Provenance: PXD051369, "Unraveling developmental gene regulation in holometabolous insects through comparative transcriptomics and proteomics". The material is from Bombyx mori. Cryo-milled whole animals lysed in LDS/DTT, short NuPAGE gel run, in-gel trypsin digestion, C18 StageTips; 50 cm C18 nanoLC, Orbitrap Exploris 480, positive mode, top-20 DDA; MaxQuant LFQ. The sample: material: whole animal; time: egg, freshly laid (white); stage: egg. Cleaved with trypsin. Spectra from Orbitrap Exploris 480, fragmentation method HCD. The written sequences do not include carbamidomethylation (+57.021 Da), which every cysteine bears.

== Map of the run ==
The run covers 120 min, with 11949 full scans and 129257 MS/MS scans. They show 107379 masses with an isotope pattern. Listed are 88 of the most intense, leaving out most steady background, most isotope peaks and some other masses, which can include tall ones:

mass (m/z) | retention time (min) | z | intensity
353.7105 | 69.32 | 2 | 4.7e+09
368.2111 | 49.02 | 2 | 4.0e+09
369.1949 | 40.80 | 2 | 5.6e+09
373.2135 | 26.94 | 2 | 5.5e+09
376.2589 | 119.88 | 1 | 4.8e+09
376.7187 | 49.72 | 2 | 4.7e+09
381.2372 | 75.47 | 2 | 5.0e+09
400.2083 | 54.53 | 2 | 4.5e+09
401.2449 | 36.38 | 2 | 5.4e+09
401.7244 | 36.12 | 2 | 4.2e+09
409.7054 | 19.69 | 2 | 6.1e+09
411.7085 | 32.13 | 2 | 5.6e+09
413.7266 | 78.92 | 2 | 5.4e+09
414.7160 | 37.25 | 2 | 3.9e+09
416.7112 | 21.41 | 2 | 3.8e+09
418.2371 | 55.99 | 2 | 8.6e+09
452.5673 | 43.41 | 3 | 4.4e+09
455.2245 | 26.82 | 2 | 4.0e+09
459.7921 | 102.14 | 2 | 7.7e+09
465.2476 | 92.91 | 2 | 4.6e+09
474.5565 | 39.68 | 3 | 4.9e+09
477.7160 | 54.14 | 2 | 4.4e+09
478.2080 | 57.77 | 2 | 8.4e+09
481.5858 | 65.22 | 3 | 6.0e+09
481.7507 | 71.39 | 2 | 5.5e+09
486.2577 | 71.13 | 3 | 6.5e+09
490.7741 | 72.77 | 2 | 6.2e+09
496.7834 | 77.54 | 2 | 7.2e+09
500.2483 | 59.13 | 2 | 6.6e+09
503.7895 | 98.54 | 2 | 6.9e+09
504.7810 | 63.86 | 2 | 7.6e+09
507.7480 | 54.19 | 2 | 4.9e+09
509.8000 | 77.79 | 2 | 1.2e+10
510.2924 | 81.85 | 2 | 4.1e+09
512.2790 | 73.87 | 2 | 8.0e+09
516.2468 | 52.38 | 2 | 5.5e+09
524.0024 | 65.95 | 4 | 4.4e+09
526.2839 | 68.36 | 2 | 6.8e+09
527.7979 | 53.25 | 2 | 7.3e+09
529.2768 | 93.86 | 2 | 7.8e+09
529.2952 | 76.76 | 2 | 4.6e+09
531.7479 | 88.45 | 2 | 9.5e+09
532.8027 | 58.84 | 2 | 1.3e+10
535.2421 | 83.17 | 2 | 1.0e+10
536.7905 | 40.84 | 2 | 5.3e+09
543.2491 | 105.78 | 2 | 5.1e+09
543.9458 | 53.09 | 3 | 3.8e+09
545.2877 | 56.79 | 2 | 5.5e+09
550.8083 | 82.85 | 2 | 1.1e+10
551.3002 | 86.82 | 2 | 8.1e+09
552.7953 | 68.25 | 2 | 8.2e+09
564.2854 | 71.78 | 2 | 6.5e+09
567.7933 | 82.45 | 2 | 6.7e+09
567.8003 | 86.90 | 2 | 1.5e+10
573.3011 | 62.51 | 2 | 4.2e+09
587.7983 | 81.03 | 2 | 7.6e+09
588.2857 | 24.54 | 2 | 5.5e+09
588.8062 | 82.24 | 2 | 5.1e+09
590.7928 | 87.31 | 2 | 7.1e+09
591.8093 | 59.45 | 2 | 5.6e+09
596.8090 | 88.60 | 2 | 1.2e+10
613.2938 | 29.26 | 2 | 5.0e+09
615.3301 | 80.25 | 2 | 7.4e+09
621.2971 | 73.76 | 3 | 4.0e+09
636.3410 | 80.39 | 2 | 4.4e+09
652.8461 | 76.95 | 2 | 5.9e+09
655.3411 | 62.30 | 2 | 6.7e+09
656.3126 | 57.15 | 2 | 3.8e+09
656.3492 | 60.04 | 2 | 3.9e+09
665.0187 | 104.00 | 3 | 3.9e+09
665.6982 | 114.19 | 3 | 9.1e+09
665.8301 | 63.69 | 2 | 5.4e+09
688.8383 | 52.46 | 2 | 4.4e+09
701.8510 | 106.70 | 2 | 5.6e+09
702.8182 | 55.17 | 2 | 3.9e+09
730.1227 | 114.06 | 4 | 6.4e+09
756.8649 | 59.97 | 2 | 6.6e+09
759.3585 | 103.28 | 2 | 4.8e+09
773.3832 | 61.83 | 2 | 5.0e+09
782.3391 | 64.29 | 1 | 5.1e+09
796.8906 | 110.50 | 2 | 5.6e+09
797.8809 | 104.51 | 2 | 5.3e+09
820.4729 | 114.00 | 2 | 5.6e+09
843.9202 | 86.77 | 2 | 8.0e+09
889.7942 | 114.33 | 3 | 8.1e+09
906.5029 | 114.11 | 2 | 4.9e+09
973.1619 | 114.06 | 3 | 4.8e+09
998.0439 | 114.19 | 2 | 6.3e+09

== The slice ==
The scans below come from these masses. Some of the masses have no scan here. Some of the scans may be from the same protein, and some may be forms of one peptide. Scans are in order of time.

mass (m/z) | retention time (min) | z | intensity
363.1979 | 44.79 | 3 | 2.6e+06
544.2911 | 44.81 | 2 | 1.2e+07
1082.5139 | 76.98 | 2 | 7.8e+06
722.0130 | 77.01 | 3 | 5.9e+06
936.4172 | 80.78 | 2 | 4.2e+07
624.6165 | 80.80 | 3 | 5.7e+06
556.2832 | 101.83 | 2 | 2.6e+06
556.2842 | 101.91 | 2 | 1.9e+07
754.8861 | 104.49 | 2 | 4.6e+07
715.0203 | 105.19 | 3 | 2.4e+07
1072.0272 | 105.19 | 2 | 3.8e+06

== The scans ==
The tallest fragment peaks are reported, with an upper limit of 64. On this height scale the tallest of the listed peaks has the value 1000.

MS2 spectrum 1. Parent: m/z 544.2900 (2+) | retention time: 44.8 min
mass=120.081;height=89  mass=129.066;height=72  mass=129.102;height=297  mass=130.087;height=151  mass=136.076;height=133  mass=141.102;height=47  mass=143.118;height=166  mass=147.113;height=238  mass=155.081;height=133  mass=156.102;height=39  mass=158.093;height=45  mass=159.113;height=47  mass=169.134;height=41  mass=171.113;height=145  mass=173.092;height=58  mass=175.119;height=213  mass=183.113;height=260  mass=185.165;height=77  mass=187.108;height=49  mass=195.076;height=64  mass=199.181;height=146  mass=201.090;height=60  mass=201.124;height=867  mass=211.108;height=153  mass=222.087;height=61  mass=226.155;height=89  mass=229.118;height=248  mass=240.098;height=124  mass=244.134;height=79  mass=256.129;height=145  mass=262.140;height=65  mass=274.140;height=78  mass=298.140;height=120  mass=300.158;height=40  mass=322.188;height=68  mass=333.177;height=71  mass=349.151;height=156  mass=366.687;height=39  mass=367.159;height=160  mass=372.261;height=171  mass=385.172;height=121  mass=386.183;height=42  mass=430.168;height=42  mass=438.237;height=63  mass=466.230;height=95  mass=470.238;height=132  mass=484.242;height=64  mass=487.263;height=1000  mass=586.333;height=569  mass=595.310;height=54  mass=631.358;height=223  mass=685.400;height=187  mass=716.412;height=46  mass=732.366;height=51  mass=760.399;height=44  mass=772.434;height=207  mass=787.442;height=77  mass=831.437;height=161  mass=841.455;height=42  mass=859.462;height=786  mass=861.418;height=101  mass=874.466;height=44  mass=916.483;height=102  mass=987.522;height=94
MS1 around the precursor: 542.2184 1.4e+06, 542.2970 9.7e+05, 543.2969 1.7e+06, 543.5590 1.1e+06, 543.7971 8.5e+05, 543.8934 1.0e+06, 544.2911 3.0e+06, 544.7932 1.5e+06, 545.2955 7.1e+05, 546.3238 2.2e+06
Annotation: 175.119 (y1 +R), 487.263 (y5), 244.134 (y5^2), 586.333 (y6 +V), 685.400 (y7 +V), 772.434 (y8 +S), 859.462 (y9 +S), 229.118 (b2 +EV), 158.093 (y1-NH3), 470.238 (y5-NH3), 841.455 (y9-H2O), 211.108 (b2-H2O), 298.140 (b3-H2O), 385.172 (b4-H2O), 484.242 (b5-H2O), 201.124 (a2), 129.066 (int GA), 159.113 (int VS-CO), 187.108 (int VS), 256.129 (int VSS-H2O), 274.140 (int VSS)
Leading candidate: EVSSVVPSGAR
Probability: 0.99
Alternatives: n/a
Protein: Phenoloxidase subunit 1 (Q27451)

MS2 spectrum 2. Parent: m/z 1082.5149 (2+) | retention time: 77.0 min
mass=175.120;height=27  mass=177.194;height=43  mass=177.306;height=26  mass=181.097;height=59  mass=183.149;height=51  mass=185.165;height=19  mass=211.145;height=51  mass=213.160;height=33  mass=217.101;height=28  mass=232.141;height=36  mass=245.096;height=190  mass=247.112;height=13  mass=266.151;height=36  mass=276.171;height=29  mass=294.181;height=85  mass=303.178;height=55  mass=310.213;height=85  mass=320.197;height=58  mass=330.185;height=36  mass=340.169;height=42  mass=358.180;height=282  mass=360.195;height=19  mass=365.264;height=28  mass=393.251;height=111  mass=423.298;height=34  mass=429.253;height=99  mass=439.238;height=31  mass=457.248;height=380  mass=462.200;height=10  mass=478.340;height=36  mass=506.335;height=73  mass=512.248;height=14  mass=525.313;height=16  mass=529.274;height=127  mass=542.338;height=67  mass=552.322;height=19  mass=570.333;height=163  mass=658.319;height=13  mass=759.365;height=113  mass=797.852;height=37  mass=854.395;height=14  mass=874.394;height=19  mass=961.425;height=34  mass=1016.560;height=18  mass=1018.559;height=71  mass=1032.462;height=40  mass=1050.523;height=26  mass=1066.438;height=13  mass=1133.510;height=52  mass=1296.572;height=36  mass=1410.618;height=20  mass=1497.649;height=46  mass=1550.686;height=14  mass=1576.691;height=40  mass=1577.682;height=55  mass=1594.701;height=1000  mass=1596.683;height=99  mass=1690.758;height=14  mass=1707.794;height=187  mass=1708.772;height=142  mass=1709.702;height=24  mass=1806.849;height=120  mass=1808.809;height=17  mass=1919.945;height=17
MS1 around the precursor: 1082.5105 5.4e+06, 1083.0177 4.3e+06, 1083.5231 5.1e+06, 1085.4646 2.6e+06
Annotation: 175.120 (y1 +R), 303.178 (y2 +Q), 529.274 (y4 +PE), 658.319 (y5 +E), 759.365 (y6 +T), 874.394 (y7 +D), 961.425 (y8 +S), 1032.462 (y9 +A), 1133.510 (y10 +T), 1296.572 (y11 +Y), 1410.618 (y12 +N), 1497.649 (y13 +S), 1594.701 (y14 +P), 797.852 (y14^2), 1707.794 (y15 +I), 854.395 (y15^2), 1806.849 (y16 +V), 1919.945 (y17 +I), 245.096 (b2 +M(+15.99)P), 358.180 (b3 +I), 457.248 (b4 +V), 570.333 (b5 +I), 512.248 (y4-NH3), 1576.691 (y14-H2O), 1577.682 (y14-NH3), 1690.758 (y15-NH3), 181.097 (b2-CH4SO), 294.181 (b3-CH4SO), 340.169 (b3-H2O), 393.251 (b4-CH4SO), 439.238 (b4-H2O), 506.335 (b5-CH4SO), 552.322 (b5-H2O), 217.101 (a2), 330.185 (a3), 429.253 (a4), 542.338 (a5), 1050.523 (p-CH4SO^2), 183.149 (int PI-CO), 185.165 (int IV-CO), 211.145 (int PI), 213.160 (int IV), 310.213 (int PIV), 423.298 (int PIVI), 462.200 (int PSNY)
Leading candidate: M(+15.99)PIVIPSNYTASDTEPEQR
Probability: 0.99
Alternatives: n/a
Protein: Phenoloxidase subunit 1 (Q27451)

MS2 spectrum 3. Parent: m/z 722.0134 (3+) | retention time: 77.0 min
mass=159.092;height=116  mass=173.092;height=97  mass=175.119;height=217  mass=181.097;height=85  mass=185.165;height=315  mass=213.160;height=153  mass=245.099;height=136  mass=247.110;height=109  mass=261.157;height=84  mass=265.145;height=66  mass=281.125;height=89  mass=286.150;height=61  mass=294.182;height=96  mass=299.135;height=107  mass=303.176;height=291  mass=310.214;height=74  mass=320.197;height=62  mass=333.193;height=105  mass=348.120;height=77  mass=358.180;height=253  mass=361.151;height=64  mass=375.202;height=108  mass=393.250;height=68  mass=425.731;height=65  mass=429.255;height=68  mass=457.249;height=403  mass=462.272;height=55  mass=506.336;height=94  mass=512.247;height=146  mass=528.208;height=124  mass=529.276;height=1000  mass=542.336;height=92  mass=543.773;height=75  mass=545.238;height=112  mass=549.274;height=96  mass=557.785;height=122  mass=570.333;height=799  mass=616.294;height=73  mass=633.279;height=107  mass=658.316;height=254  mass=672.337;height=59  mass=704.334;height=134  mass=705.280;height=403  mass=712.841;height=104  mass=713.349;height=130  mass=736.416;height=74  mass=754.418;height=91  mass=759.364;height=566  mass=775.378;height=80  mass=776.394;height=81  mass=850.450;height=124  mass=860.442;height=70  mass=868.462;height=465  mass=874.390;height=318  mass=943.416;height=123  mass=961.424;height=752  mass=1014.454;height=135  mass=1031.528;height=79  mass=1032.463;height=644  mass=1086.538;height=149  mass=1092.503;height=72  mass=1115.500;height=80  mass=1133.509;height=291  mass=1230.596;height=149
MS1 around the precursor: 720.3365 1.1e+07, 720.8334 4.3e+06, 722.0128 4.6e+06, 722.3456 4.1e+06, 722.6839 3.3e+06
Same neutral mass as scan 2, at another charge and at about the same time. Recurring here: scan 2's y2, y4, y5, y6, y7, y8, y9 and y10.
Annotation: 175.119 (y1 +R), 303.176 (y2 +Q), 529.276 (y4 +PE), 658.316 (y5 +E), 759.364 (y6 +T), 874.390 (y7 +D), 961.424 (y8 +S), 1032.463 (y9 +A), 1133.509 (y10 +T), 245.099 (b2 +M(+15.99)P), 358.180 (b3 +I), 457.249 (b4 +V), 570.333 (b5 +I), 754.418 (b7 +PS), 868.462 (b8 +N), 1031.528 (b9 +Y), 286.150 (y2-NH3), 512.247 (y4-NH3), 943.416 (y8-H2O), 1014.454 (y9-H2O), 1115.500 (y10-H2O), 181.097 (b2-CH4SO), 294.182 (b3-CH4SO), 393.250 (b4-CH4SO), 506.336 (b5-CH4SO), 850.450 (b8-H2O), 429.255 (a4), 542.336 (a5), 173.092 (int TA), 185.165 (int IV-CO), 213.160 (int IV), 281.125 (int PSN-H2O), 299.135 (int PSN), 310.214 (int PIV)
Leading candidate: M(+15.99)PIVIPSNYTASDTEPEQR
Probability: 0.99
Alternatives: n/a
Protein: Phenoloxidase subunit 1 (Q27451)

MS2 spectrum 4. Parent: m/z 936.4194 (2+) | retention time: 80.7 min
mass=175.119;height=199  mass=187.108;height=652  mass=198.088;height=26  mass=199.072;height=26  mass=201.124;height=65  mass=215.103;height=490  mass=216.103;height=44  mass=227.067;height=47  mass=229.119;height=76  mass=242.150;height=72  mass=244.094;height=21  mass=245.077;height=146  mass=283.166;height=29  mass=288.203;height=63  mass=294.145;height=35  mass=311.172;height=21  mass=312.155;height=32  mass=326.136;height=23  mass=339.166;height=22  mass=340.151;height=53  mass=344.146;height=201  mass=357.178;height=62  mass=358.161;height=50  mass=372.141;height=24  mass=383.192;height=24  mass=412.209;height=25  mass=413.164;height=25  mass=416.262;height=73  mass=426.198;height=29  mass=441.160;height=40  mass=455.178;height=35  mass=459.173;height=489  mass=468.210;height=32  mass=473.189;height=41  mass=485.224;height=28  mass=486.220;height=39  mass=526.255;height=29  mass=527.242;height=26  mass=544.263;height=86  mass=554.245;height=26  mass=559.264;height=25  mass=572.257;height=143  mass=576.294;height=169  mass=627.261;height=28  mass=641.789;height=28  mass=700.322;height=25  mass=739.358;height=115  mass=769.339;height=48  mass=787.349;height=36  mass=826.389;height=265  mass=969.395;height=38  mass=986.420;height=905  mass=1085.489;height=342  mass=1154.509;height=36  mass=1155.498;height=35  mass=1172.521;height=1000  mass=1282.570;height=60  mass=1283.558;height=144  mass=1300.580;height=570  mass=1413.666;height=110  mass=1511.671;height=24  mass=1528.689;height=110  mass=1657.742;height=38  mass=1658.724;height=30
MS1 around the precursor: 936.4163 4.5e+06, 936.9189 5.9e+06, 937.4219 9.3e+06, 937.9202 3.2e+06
Annotation: 175.119 (y1 +R), 288.203 (y2 +L), 416.262 (y3 +Q), 576.294 (y4 +C), 739.358 (y5 +Y), 826.389 (y6 +S), 986.420 (y7 +C), 1085.489 (y8 +V), 1172.521 (y9 +S), 1300.580 (y10 +Q), 1413.666 (y11 +L), 1528.689 (y12 +D), 1657.742 (y13 +E), 215.103 (b2 +DV), 344.146 (b3 +E), 459.173 (b4 +D), 572.257 (b5 +L), 700.322 (b6 +Q), 787.349 (b7 +S), 559.264 (y4-NH3), 969.395 (y7-NH3), 1154.509 (y9-H2O), 1155.498 (y9-NH3), 1282.570 (y10-H2O), 1283.558 (y10-NH3), 641.789 (y10-H2O^2), 1511.671 (y12-NH3), 326.136 (b3-H2O), 441.160 (b4-H2O), 554.245 (b5-H2O), 769.339 (b7-H2O), 187.108 (a2), 544.263 (a5), 201.124 (int VE-CO), 227.067 (int ED-H2O), 229.119 (int VE), 242.150 (int LQ), 245.077 (int ED), 340.151 (int EDL-H2O), 357.178 (int DLQ), 358.161 (int EDL), 486.220 (int EDLQ)
Leading candidate: DVEDLQSVCSYCQLR
Probability: 0.99
Alternatives: n/a
Protein: Phenoloxidase subunit 1 (Q27451)

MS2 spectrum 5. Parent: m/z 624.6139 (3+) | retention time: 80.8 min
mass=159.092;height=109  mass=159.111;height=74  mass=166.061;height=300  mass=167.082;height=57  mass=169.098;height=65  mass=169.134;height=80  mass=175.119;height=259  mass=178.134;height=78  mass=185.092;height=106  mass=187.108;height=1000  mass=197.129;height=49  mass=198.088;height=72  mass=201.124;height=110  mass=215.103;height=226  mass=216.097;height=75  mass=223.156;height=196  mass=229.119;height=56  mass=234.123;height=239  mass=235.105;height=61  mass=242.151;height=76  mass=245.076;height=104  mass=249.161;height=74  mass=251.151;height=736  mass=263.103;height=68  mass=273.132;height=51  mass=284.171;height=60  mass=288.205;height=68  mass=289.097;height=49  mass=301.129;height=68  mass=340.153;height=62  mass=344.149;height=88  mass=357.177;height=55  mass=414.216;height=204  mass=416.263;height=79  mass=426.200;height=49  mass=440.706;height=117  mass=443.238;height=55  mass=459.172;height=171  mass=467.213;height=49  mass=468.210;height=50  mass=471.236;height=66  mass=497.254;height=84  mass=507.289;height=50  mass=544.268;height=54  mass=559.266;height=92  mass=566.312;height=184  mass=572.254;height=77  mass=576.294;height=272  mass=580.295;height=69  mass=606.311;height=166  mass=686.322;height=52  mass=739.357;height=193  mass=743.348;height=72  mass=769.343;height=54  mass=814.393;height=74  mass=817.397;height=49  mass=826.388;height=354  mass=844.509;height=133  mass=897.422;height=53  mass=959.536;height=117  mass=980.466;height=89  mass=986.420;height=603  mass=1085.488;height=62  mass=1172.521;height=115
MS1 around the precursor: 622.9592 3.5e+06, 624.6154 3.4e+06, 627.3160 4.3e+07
Same neutral mass as scan 4, at another charge and at about the same time. Shared peaks include scan 4's y2, y3, y4, y5, y6, y7, y8 and y9.
Annotation: 175.119 (y1 +R), 288.205 (y2 +L), 416.263 (y3 +Q), 576.294 (y4 +C), 739.357 (y5 +Y), 826.388 (y6 +S), 986.420 (y7 +C), 1085.488 (y8 +V), 1172.521 (y9 +S), 215.103 (b2 +DV), 344.149 (b3 +E), 459.172 (b4 +D), 572.254 (b5 +L), 559.266 (y4-NH3), 769.343 (b7-H2O), 187.108 (a2), 198.088 (int QS-H2O), 201.124 (int VE-CO), 216.097 (int QS), 229.119 (int VE), 242.151 (int LQ), 245.076 (int ED), 289.097 (int CQ), 357.177 (int DLQ)
Leading candidate: DVEDLQSVCSYCQLR
Probability: 0.99
Alternatives: n/a
Protein: Phenoloxidase subunit 1 (Q27451)

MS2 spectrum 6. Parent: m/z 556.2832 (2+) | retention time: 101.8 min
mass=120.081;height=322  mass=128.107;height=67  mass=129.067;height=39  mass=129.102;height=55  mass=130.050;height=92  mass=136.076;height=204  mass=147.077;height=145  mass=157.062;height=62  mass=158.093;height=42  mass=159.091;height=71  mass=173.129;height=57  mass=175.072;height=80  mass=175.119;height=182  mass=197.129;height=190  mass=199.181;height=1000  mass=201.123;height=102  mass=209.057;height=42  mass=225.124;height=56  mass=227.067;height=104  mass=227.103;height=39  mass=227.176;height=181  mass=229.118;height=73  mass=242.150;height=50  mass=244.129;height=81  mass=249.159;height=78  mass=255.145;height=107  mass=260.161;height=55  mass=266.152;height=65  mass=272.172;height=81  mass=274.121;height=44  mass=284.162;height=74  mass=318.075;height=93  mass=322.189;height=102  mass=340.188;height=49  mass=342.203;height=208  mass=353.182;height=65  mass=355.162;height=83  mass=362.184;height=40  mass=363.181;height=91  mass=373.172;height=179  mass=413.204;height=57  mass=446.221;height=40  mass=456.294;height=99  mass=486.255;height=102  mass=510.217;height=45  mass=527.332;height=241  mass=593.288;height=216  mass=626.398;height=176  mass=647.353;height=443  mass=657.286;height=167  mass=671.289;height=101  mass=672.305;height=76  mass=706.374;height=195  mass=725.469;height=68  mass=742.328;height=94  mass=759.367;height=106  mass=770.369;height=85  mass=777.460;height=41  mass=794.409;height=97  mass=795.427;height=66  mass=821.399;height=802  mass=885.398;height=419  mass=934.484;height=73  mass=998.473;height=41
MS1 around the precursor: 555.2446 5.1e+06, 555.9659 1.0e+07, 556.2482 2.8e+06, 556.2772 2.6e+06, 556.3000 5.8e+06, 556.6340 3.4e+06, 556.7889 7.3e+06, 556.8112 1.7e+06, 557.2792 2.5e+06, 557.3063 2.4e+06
Annotation: 175.119 (y1 +R), 363.181 (y3 +GM), 510.217 (y4 +M(+15.99)), 657.286 (y5 +F), 770.369 (y6 +I), 885.398 (y7 +D), 998.473 (y8 +I), 227.176 (b2 +LI), 342.203 (b3 +D), 158.093 (y1-NH3), 446.221 (y4-CH4SO), 593.288 (y5-CH4SO), 706.374 (y6-CH4SO), 821.399 (y7-CH4SO), 934.484 (y8-CH4SO), 199.181 (a2), 120.081 (F immonium)
Leading candidate: LIDIFM(+15.99)GMR
Probability: 0.85
Alternatives: another sequence or form - 0.15
Protein: Phenoloxidase subunit 1 (Q27451)

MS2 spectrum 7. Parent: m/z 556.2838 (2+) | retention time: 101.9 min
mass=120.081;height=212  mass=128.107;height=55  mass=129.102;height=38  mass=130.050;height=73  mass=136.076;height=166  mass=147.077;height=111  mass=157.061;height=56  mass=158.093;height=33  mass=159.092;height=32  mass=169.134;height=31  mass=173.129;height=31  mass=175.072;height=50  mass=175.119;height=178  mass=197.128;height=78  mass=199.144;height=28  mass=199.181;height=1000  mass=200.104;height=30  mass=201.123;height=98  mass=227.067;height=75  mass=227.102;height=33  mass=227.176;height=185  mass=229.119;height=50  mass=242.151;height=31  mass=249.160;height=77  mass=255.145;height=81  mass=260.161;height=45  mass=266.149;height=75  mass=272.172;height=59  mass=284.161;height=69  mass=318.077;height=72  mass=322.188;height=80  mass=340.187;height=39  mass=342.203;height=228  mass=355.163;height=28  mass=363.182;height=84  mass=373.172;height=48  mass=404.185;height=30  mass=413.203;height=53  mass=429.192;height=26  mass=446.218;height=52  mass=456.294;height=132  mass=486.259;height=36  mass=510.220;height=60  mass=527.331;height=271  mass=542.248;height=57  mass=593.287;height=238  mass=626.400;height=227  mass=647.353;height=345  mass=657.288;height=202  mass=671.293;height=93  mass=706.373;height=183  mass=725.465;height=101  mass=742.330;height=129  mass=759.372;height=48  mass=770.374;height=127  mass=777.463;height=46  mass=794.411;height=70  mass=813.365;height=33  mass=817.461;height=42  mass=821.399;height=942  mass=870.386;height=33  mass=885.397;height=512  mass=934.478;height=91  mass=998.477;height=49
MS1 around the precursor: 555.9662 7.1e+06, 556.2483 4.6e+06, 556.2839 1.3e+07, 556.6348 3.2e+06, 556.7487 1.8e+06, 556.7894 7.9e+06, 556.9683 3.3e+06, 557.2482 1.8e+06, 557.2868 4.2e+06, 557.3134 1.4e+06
The same precursor as scan 6 and at about the same time. Shared peaks include that scan's b3, y1, y3, y4, y5, y6, y7 and y8.
Annotation: 175.119 (y1 +R), 363.182 (y3 +GM), 510.220 (y4 +M(+15.99)), 657.288 (y5 +F), 770.374 (y6 +I), 885.397 (y7 +D), 998.477 (y8 +I), 227.176 (b2 +LI), 342.203 (b3 +D), 158.093 (y1-NH3), 446.218 (y4-CH4SO), 593.287 (y5-CH4SO), 706.373 (y6-CH4SO), 821.399 (y7-CH4SO), 934.478 (y8-CH4SO), 199.181 (a2), 120.081 (F immonium)
Leading candidate: LIDIFM(+15.99)GMR
Probability: 0.98
Alternatives: n/a
Protein: Phenoloxidase subunit 1 (Q27451)

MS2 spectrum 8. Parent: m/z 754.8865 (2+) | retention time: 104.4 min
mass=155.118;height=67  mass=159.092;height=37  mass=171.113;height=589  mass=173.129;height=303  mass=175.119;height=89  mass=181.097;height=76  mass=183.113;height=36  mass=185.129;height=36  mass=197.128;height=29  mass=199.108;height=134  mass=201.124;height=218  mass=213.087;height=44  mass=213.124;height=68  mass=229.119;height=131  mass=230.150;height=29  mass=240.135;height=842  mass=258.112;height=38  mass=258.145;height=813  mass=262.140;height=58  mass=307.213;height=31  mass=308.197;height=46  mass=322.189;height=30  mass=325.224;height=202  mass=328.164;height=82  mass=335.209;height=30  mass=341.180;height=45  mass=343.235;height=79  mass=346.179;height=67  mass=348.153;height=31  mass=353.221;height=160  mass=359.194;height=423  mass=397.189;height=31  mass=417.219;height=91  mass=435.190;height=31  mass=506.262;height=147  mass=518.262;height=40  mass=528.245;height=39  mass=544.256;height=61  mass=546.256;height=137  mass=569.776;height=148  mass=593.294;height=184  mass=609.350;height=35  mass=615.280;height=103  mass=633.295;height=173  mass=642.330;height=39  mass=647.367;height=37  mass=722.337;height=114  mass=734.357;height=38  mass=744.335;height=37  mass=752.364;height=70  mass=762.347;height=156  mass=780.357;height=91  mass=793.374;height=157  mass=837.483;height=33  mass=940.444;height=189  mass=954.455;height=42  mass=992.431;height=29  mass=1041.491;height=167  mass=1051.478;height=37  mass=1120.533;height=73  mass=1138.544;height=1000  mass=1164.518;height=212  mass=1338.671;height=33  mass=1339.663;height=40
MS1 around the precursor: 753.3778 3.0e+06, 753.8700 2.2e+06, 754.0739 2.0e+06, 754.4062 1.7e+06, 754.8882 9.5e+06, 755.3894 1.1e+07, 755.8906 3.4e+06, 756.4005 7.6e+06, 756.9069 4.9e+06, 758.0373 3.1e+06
Annotation: 262.140 (y2 +DK), 359.194 (y3 +P), 506.262 (y4 +F), 593.294 (y5 +S), 722.337 (y6 +E), 793.374 (y7 +A), 397.189 (y7^2), 940.444 (y8 +F), 1041.491 (y9 +T), 1138.544 (y10 +P), 569.776 (y10^2), 1338.671 (y12 +SI), 171.113 (b2 +GL), 258.145 (b3 +S), 341.180 (y3-H2O), 1120.533 (y10-H2O), 240.135 (b3-H2O), 353.221 (b4-H2O), 230.150 (a3), 173.129 (int LS-CO), 181.097 (int PT-H2O), 183.113 (int LS-H2O), 199.108 (int PT), 201.124 (int LS), 213.087 (int PD), 328.164 (int PTF-H2O), 346.179 (int PTF), 435.190 (int FAES), 546.256 (int PTFAE), 1339.663 (y12 13C)
Leading candidate: GLSIPTFAESFPDK
Probability: 0.99
Alternatives: n/a
Protein: Phenoloxidase subunit 1 (Q27451)

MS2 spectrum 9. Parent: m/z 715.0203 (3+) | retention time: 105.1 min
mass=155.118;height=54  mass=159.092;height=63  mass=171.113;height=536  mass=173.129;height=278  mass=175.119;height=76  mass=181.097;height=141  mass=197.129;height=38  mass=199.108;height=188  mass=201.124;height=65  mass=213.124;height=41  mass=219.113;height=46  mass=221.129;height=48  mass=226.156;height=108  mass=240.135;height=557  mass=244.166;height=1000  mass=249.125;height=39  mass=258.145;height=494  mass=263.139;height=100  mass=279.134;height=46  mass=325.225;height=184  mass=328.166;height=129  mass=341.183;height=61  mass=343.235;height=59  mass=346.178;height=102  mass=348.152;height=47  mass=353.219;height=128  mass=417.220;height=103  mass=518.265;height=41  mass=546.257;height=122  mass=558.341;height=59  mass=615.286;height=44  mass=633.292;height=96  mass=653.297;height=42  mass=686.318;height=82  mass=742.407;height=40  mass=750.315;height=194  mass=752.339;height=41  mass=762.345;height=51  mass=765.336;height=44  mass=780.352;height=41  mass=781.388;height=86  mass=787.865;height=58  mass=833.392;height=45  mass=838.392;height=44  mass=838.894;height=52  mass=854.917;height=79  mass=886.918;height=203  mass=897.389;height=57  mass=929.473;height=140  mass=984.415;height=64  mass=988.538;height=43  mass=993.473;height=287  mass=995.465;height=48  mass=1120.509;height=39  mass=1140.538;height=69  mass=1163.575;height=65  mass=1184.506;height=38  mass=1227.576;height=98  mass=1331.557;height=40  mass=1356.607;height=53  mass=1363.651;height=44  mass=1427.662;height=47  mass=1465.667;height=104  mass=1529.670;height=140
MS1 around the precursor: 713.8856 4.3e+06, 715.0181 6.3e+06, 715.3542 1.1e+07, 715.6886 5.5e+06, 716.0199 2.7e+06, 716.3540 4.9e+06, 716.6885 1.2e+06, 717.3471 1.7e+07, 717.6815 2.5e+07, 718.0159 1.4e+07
Compared with scan 8, this peptide measures about 634.28 Da heavier. Shared peaks include that scan's b2 and b3. Moved by the same mass: that scan's y3 to 993.473 (y8 here), y4 to 1140.538 (y9 here), y5 to 1227.576 (y10 here), y6 to 1356.607 (y11 here), y7 to 1427.662 (y12 here).
Annotation: 244.166 (y2 +PK), 653.297 (y5 +FM(+15.99)D), 781.388 (y6 +K), 993.473 (y8 +PD), 1140.538 (y9 +F), 1227.576 (y10 +S), 1356.607 (y11 +E), 1427.662 (y12 +A), 787.865 (y13^2 +F), 838.392 (y14^2 +T), 886.918 (y15^2 +P), 171.113 (b2 +GL), 258.145 (b3 +S), 226.156 (y2-H2O), 341.183 (y3-H2O), 929.473 (y8-CH4SO), 1163.575 (y10-CH4SO), 1363.651 (y12-CH4SO), 854.917 (y15-CH4SO^2), 240.135 (b3-H2O), 353.219 (b4-H2O), 173.129 (int LS-CO), 181.097 (int PT-H2O), 199.108 (int PT), 201.124 (int LS), 219.113 (int FA), 221.129 (int TF-CO), 249.125 (int TF), 328.166 (int PTF-H2O), 346.178 (int PTF), 546.257 (int PTFAE), 633.292 (int PTFAES), 750.315 (int PDKFM(+15.99)D), 838.894 (y14^2 13C)
Leading candidate: GLSIPTFAESFPDKFM(+15.99)DPK
Probability: 0.99
Alternatives: n/a
Protein: Phenoloxidase subunit 1 (Q27451)

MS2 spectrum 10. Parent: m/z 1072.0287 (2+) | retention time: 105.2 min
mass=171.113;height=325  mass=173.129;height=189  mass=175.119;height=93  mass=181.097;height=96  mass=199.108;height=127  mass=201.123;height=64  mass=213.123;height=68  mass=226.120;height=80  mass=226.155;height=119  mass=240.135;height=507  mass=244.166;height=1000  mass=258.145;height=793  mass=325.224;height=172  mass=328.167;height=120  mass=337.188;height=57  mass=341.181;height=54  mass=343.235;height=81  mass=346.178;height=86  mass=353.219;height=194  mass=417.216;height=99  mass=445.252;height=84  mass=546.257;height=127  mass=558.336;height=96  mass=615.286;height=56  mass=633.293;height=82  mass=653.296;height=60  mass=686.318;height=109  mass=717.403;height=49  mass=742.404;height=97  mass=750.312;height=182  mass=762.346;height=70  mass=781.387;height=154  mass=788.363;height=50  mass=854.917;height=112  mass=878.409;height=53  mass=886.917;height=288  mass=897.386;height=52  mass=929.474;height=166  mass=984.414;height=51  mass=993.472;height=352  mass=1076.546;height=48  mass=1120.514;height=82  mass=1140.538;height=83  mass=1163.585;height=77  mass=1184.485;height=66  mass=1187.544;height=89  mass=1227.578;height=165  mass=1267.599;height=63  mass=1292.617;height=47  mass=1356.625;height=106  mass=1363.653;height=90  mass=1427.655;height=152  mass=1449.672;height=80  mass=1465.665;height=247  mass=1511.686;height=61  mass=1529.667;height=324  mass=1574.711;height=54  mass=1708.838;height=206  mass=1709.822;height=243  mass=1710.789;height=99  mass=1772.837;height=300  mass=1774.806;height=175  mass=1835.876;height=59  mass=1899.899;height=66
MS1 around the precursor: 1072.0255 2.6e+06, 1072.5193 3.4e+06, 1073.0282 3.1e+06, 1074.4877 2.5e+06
Same neutral mass as scan 9, at another charge and at about the same time. The peaks in common include scan 9's y5, y6, y8, y9, y10, y11, y12 and y15^2.
Annotation: 244.166 (y2 +PK), 653.296 (y5 +FM(+15.99)D), 781.387 (y6 +K), 993.472 (y8 +PD), 1140.538 (y9 +F), 1227.578 (y10 +S), 1356.625 (y11 +E), 1427.655 (y12 +A), 1574.711 (y13 +F), 1772.837 (y15 +PT), 886.917 (y15^2), 171.113 (b2 +GL), 258.145 (b3 +S), 1899.899 (b17), 226.155 (y2-H2O), 341.181 (y3-H2O), 878.409 (y7-H2O), 929.474 (y8-CH4SO), 1076.546 (y9-CH4SO), 1292.617 (y11-CH4SO), 1363.653 (y12-CH4SO), 854.917 (y15-CH4SO^2), 240.135 (b3-H2O), 353.219 (b4-H2O), 173.129 (int LS-CO), 181.097 (int PT-H2O), 199.108 (int PT), 201.123 (int LS), 328.167 (int PTF-H2O), 346.178 (int PTF), 417.216 (int PTFA), 546.257 (int PTFAE), 633.293 (int PTFAES), 750.312 (int PDKFM(+15.99)D)
Leading candidate: GLSIPTFAESFPDKFM(+15.99)DPK
Probability: 0.99
Alternatives: n/a
Protein: Phenoloxidase subunit 1 (Q27451)

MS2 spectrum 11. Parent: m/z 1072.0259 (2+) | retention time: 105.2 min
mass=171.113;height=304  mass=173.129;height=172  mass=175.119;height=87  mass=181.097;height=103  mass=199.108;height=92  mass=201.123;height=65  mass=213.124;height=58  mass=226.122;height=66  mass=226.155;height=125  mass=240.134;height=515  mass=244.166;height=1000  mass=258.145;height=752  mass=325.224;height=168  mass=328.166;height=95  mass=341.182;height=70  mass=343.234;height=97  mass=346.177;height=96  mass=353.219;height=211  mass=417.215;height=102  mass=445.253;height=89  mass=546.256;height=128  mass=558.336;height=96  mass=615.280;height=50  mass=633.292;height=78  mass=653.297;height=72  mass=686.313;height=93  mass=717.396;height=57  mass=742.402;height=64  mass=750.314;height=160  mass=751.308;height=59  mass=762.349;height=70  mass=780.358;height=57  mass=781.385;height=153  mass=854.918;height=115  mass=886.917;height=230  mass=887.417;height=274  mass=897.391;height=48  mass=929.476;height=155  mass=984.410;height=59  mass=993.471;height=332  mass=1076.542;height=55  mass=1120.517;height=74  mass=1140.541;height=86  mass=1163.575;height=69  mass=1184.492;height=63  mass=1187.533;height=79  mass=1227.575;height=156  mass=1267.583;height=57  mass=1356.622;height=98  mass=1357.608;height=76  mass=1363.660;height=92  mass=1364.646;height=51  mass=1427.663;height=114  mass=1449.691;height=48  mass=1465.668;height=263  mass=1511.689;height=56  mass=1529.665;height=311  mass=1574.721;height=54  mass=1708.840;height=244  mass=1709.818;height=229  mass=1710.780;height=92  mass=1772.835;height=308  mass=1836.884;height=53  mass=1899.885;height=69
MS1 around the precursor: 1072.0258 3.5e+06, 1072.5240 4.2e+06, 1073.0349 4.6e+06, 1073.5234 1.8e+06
Same neutral mass as scan 9, at another charge and at about the same time. Shared peaks include that scan's y5, y6, y8, y9, y10, y11, y12 and y15^2.
Annotation: 244.166 (y2 +PK), 653.297 (y5 +FM(+15.99)D), 781.385 (y6 +K), 993.471 (y8 +PD), 1140.541 (y9 +F), 1227.575 (y10 +S), 1356.622 (y11 +E), 1427.663 (y12 +A), 1574.721 (y13 +F), 1772.835 (y15 +PT), 886.917 (y15^2), 171.113 (b2 +GL), 258.145 (b3 +S), 1899.885 (b17), 226.155 (y2-H2O), 341.182 (y3-H2O), 717.396 (y6-CH4SO), 929.476 (y8-CH4SO), 1076.542 (y9-CH4SO), 1163.575 (y10-CH4SO), 1363.660 (y12-CH4SO), 854.918 (y15-CH4SO^2), 240.134 (b3-H2O), 353.219 (b4-H2O), 173.129 (int LS-CO), 181.097 (int PT-H2O), 199.108 (int PT), 201.123 (int LS), 328.166 (int PTF-H2O), 346.177 (int PTF), 417.215 (int PTFA), 546.256 (int PTFAE), 633.292 (int PTFAES), 750.314 (int PDKFM(+15.99)D), 887.417 (y15^2 13C)
Leading candidate: GLSIPTFAESFPDKFM(+15.99)DPK
Probability: 0.99
Alternatives: n/a
Protein: Phenoloxidase subunit 1 (Q27451)

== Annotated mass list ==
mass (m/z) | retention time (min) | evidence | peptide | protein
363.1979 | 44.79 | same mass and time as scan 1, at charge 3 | EVSSVVPSGAR | Phenoloxidase subunit 1 (Q27451)
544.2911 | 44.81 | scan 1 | EVSSVVPSGAR | Phenoloxidase subunit 1 (Q27451)
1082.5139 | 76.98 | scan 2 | M(+15.99)PIVIPSNYTASDTEPEQR | Phenoloxidase subunit 1 (Q27451)
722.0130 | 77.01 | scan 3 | M(+15.99)PIVIPSNYTASDTEPEQR | Phenoloxidase subunit 1 (Q27451)
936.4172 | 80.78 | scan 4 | DVEDLQSVCSYCQLR | Phenoloxidase subunit 1 (Q27451)
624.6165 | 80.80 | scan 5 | DVEDLQSVCSYCQLR | Phenoloxidase subunit 1 (Q27451)
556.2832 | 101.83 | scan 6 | LIDIFM(+15.99)GMR | Phenoloxidase subunit 1 (Q27451)
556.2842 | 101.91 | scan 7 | LIDIFM(+15.99)GMR | Phenoloxidase subunit 1 (Q27451)
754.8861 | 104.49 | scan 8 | GLSIPTFAESFPDK | Phenoloxidase subunit 1 (Q27451)
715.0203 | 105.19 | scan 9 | GLSIPTFAESFPDKFM(+15.99)DPK | Phenoloxidase subunit 1 (Q27451)
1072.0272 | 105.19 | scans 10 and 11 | GLSIPTFAESFPDKFM(+15.99)DPK | Phenoloxidase subunit 1 (Q27451)

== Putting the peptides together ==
- Scans 1, 2, 3, 4, 5, 6, 7, 8, 9, 10 and 11: 6 peptides of Phenoloxidase subunit 1 (Q27451). These scans cover residues 96-119, 141-159 and 166-195 of its 685 residues.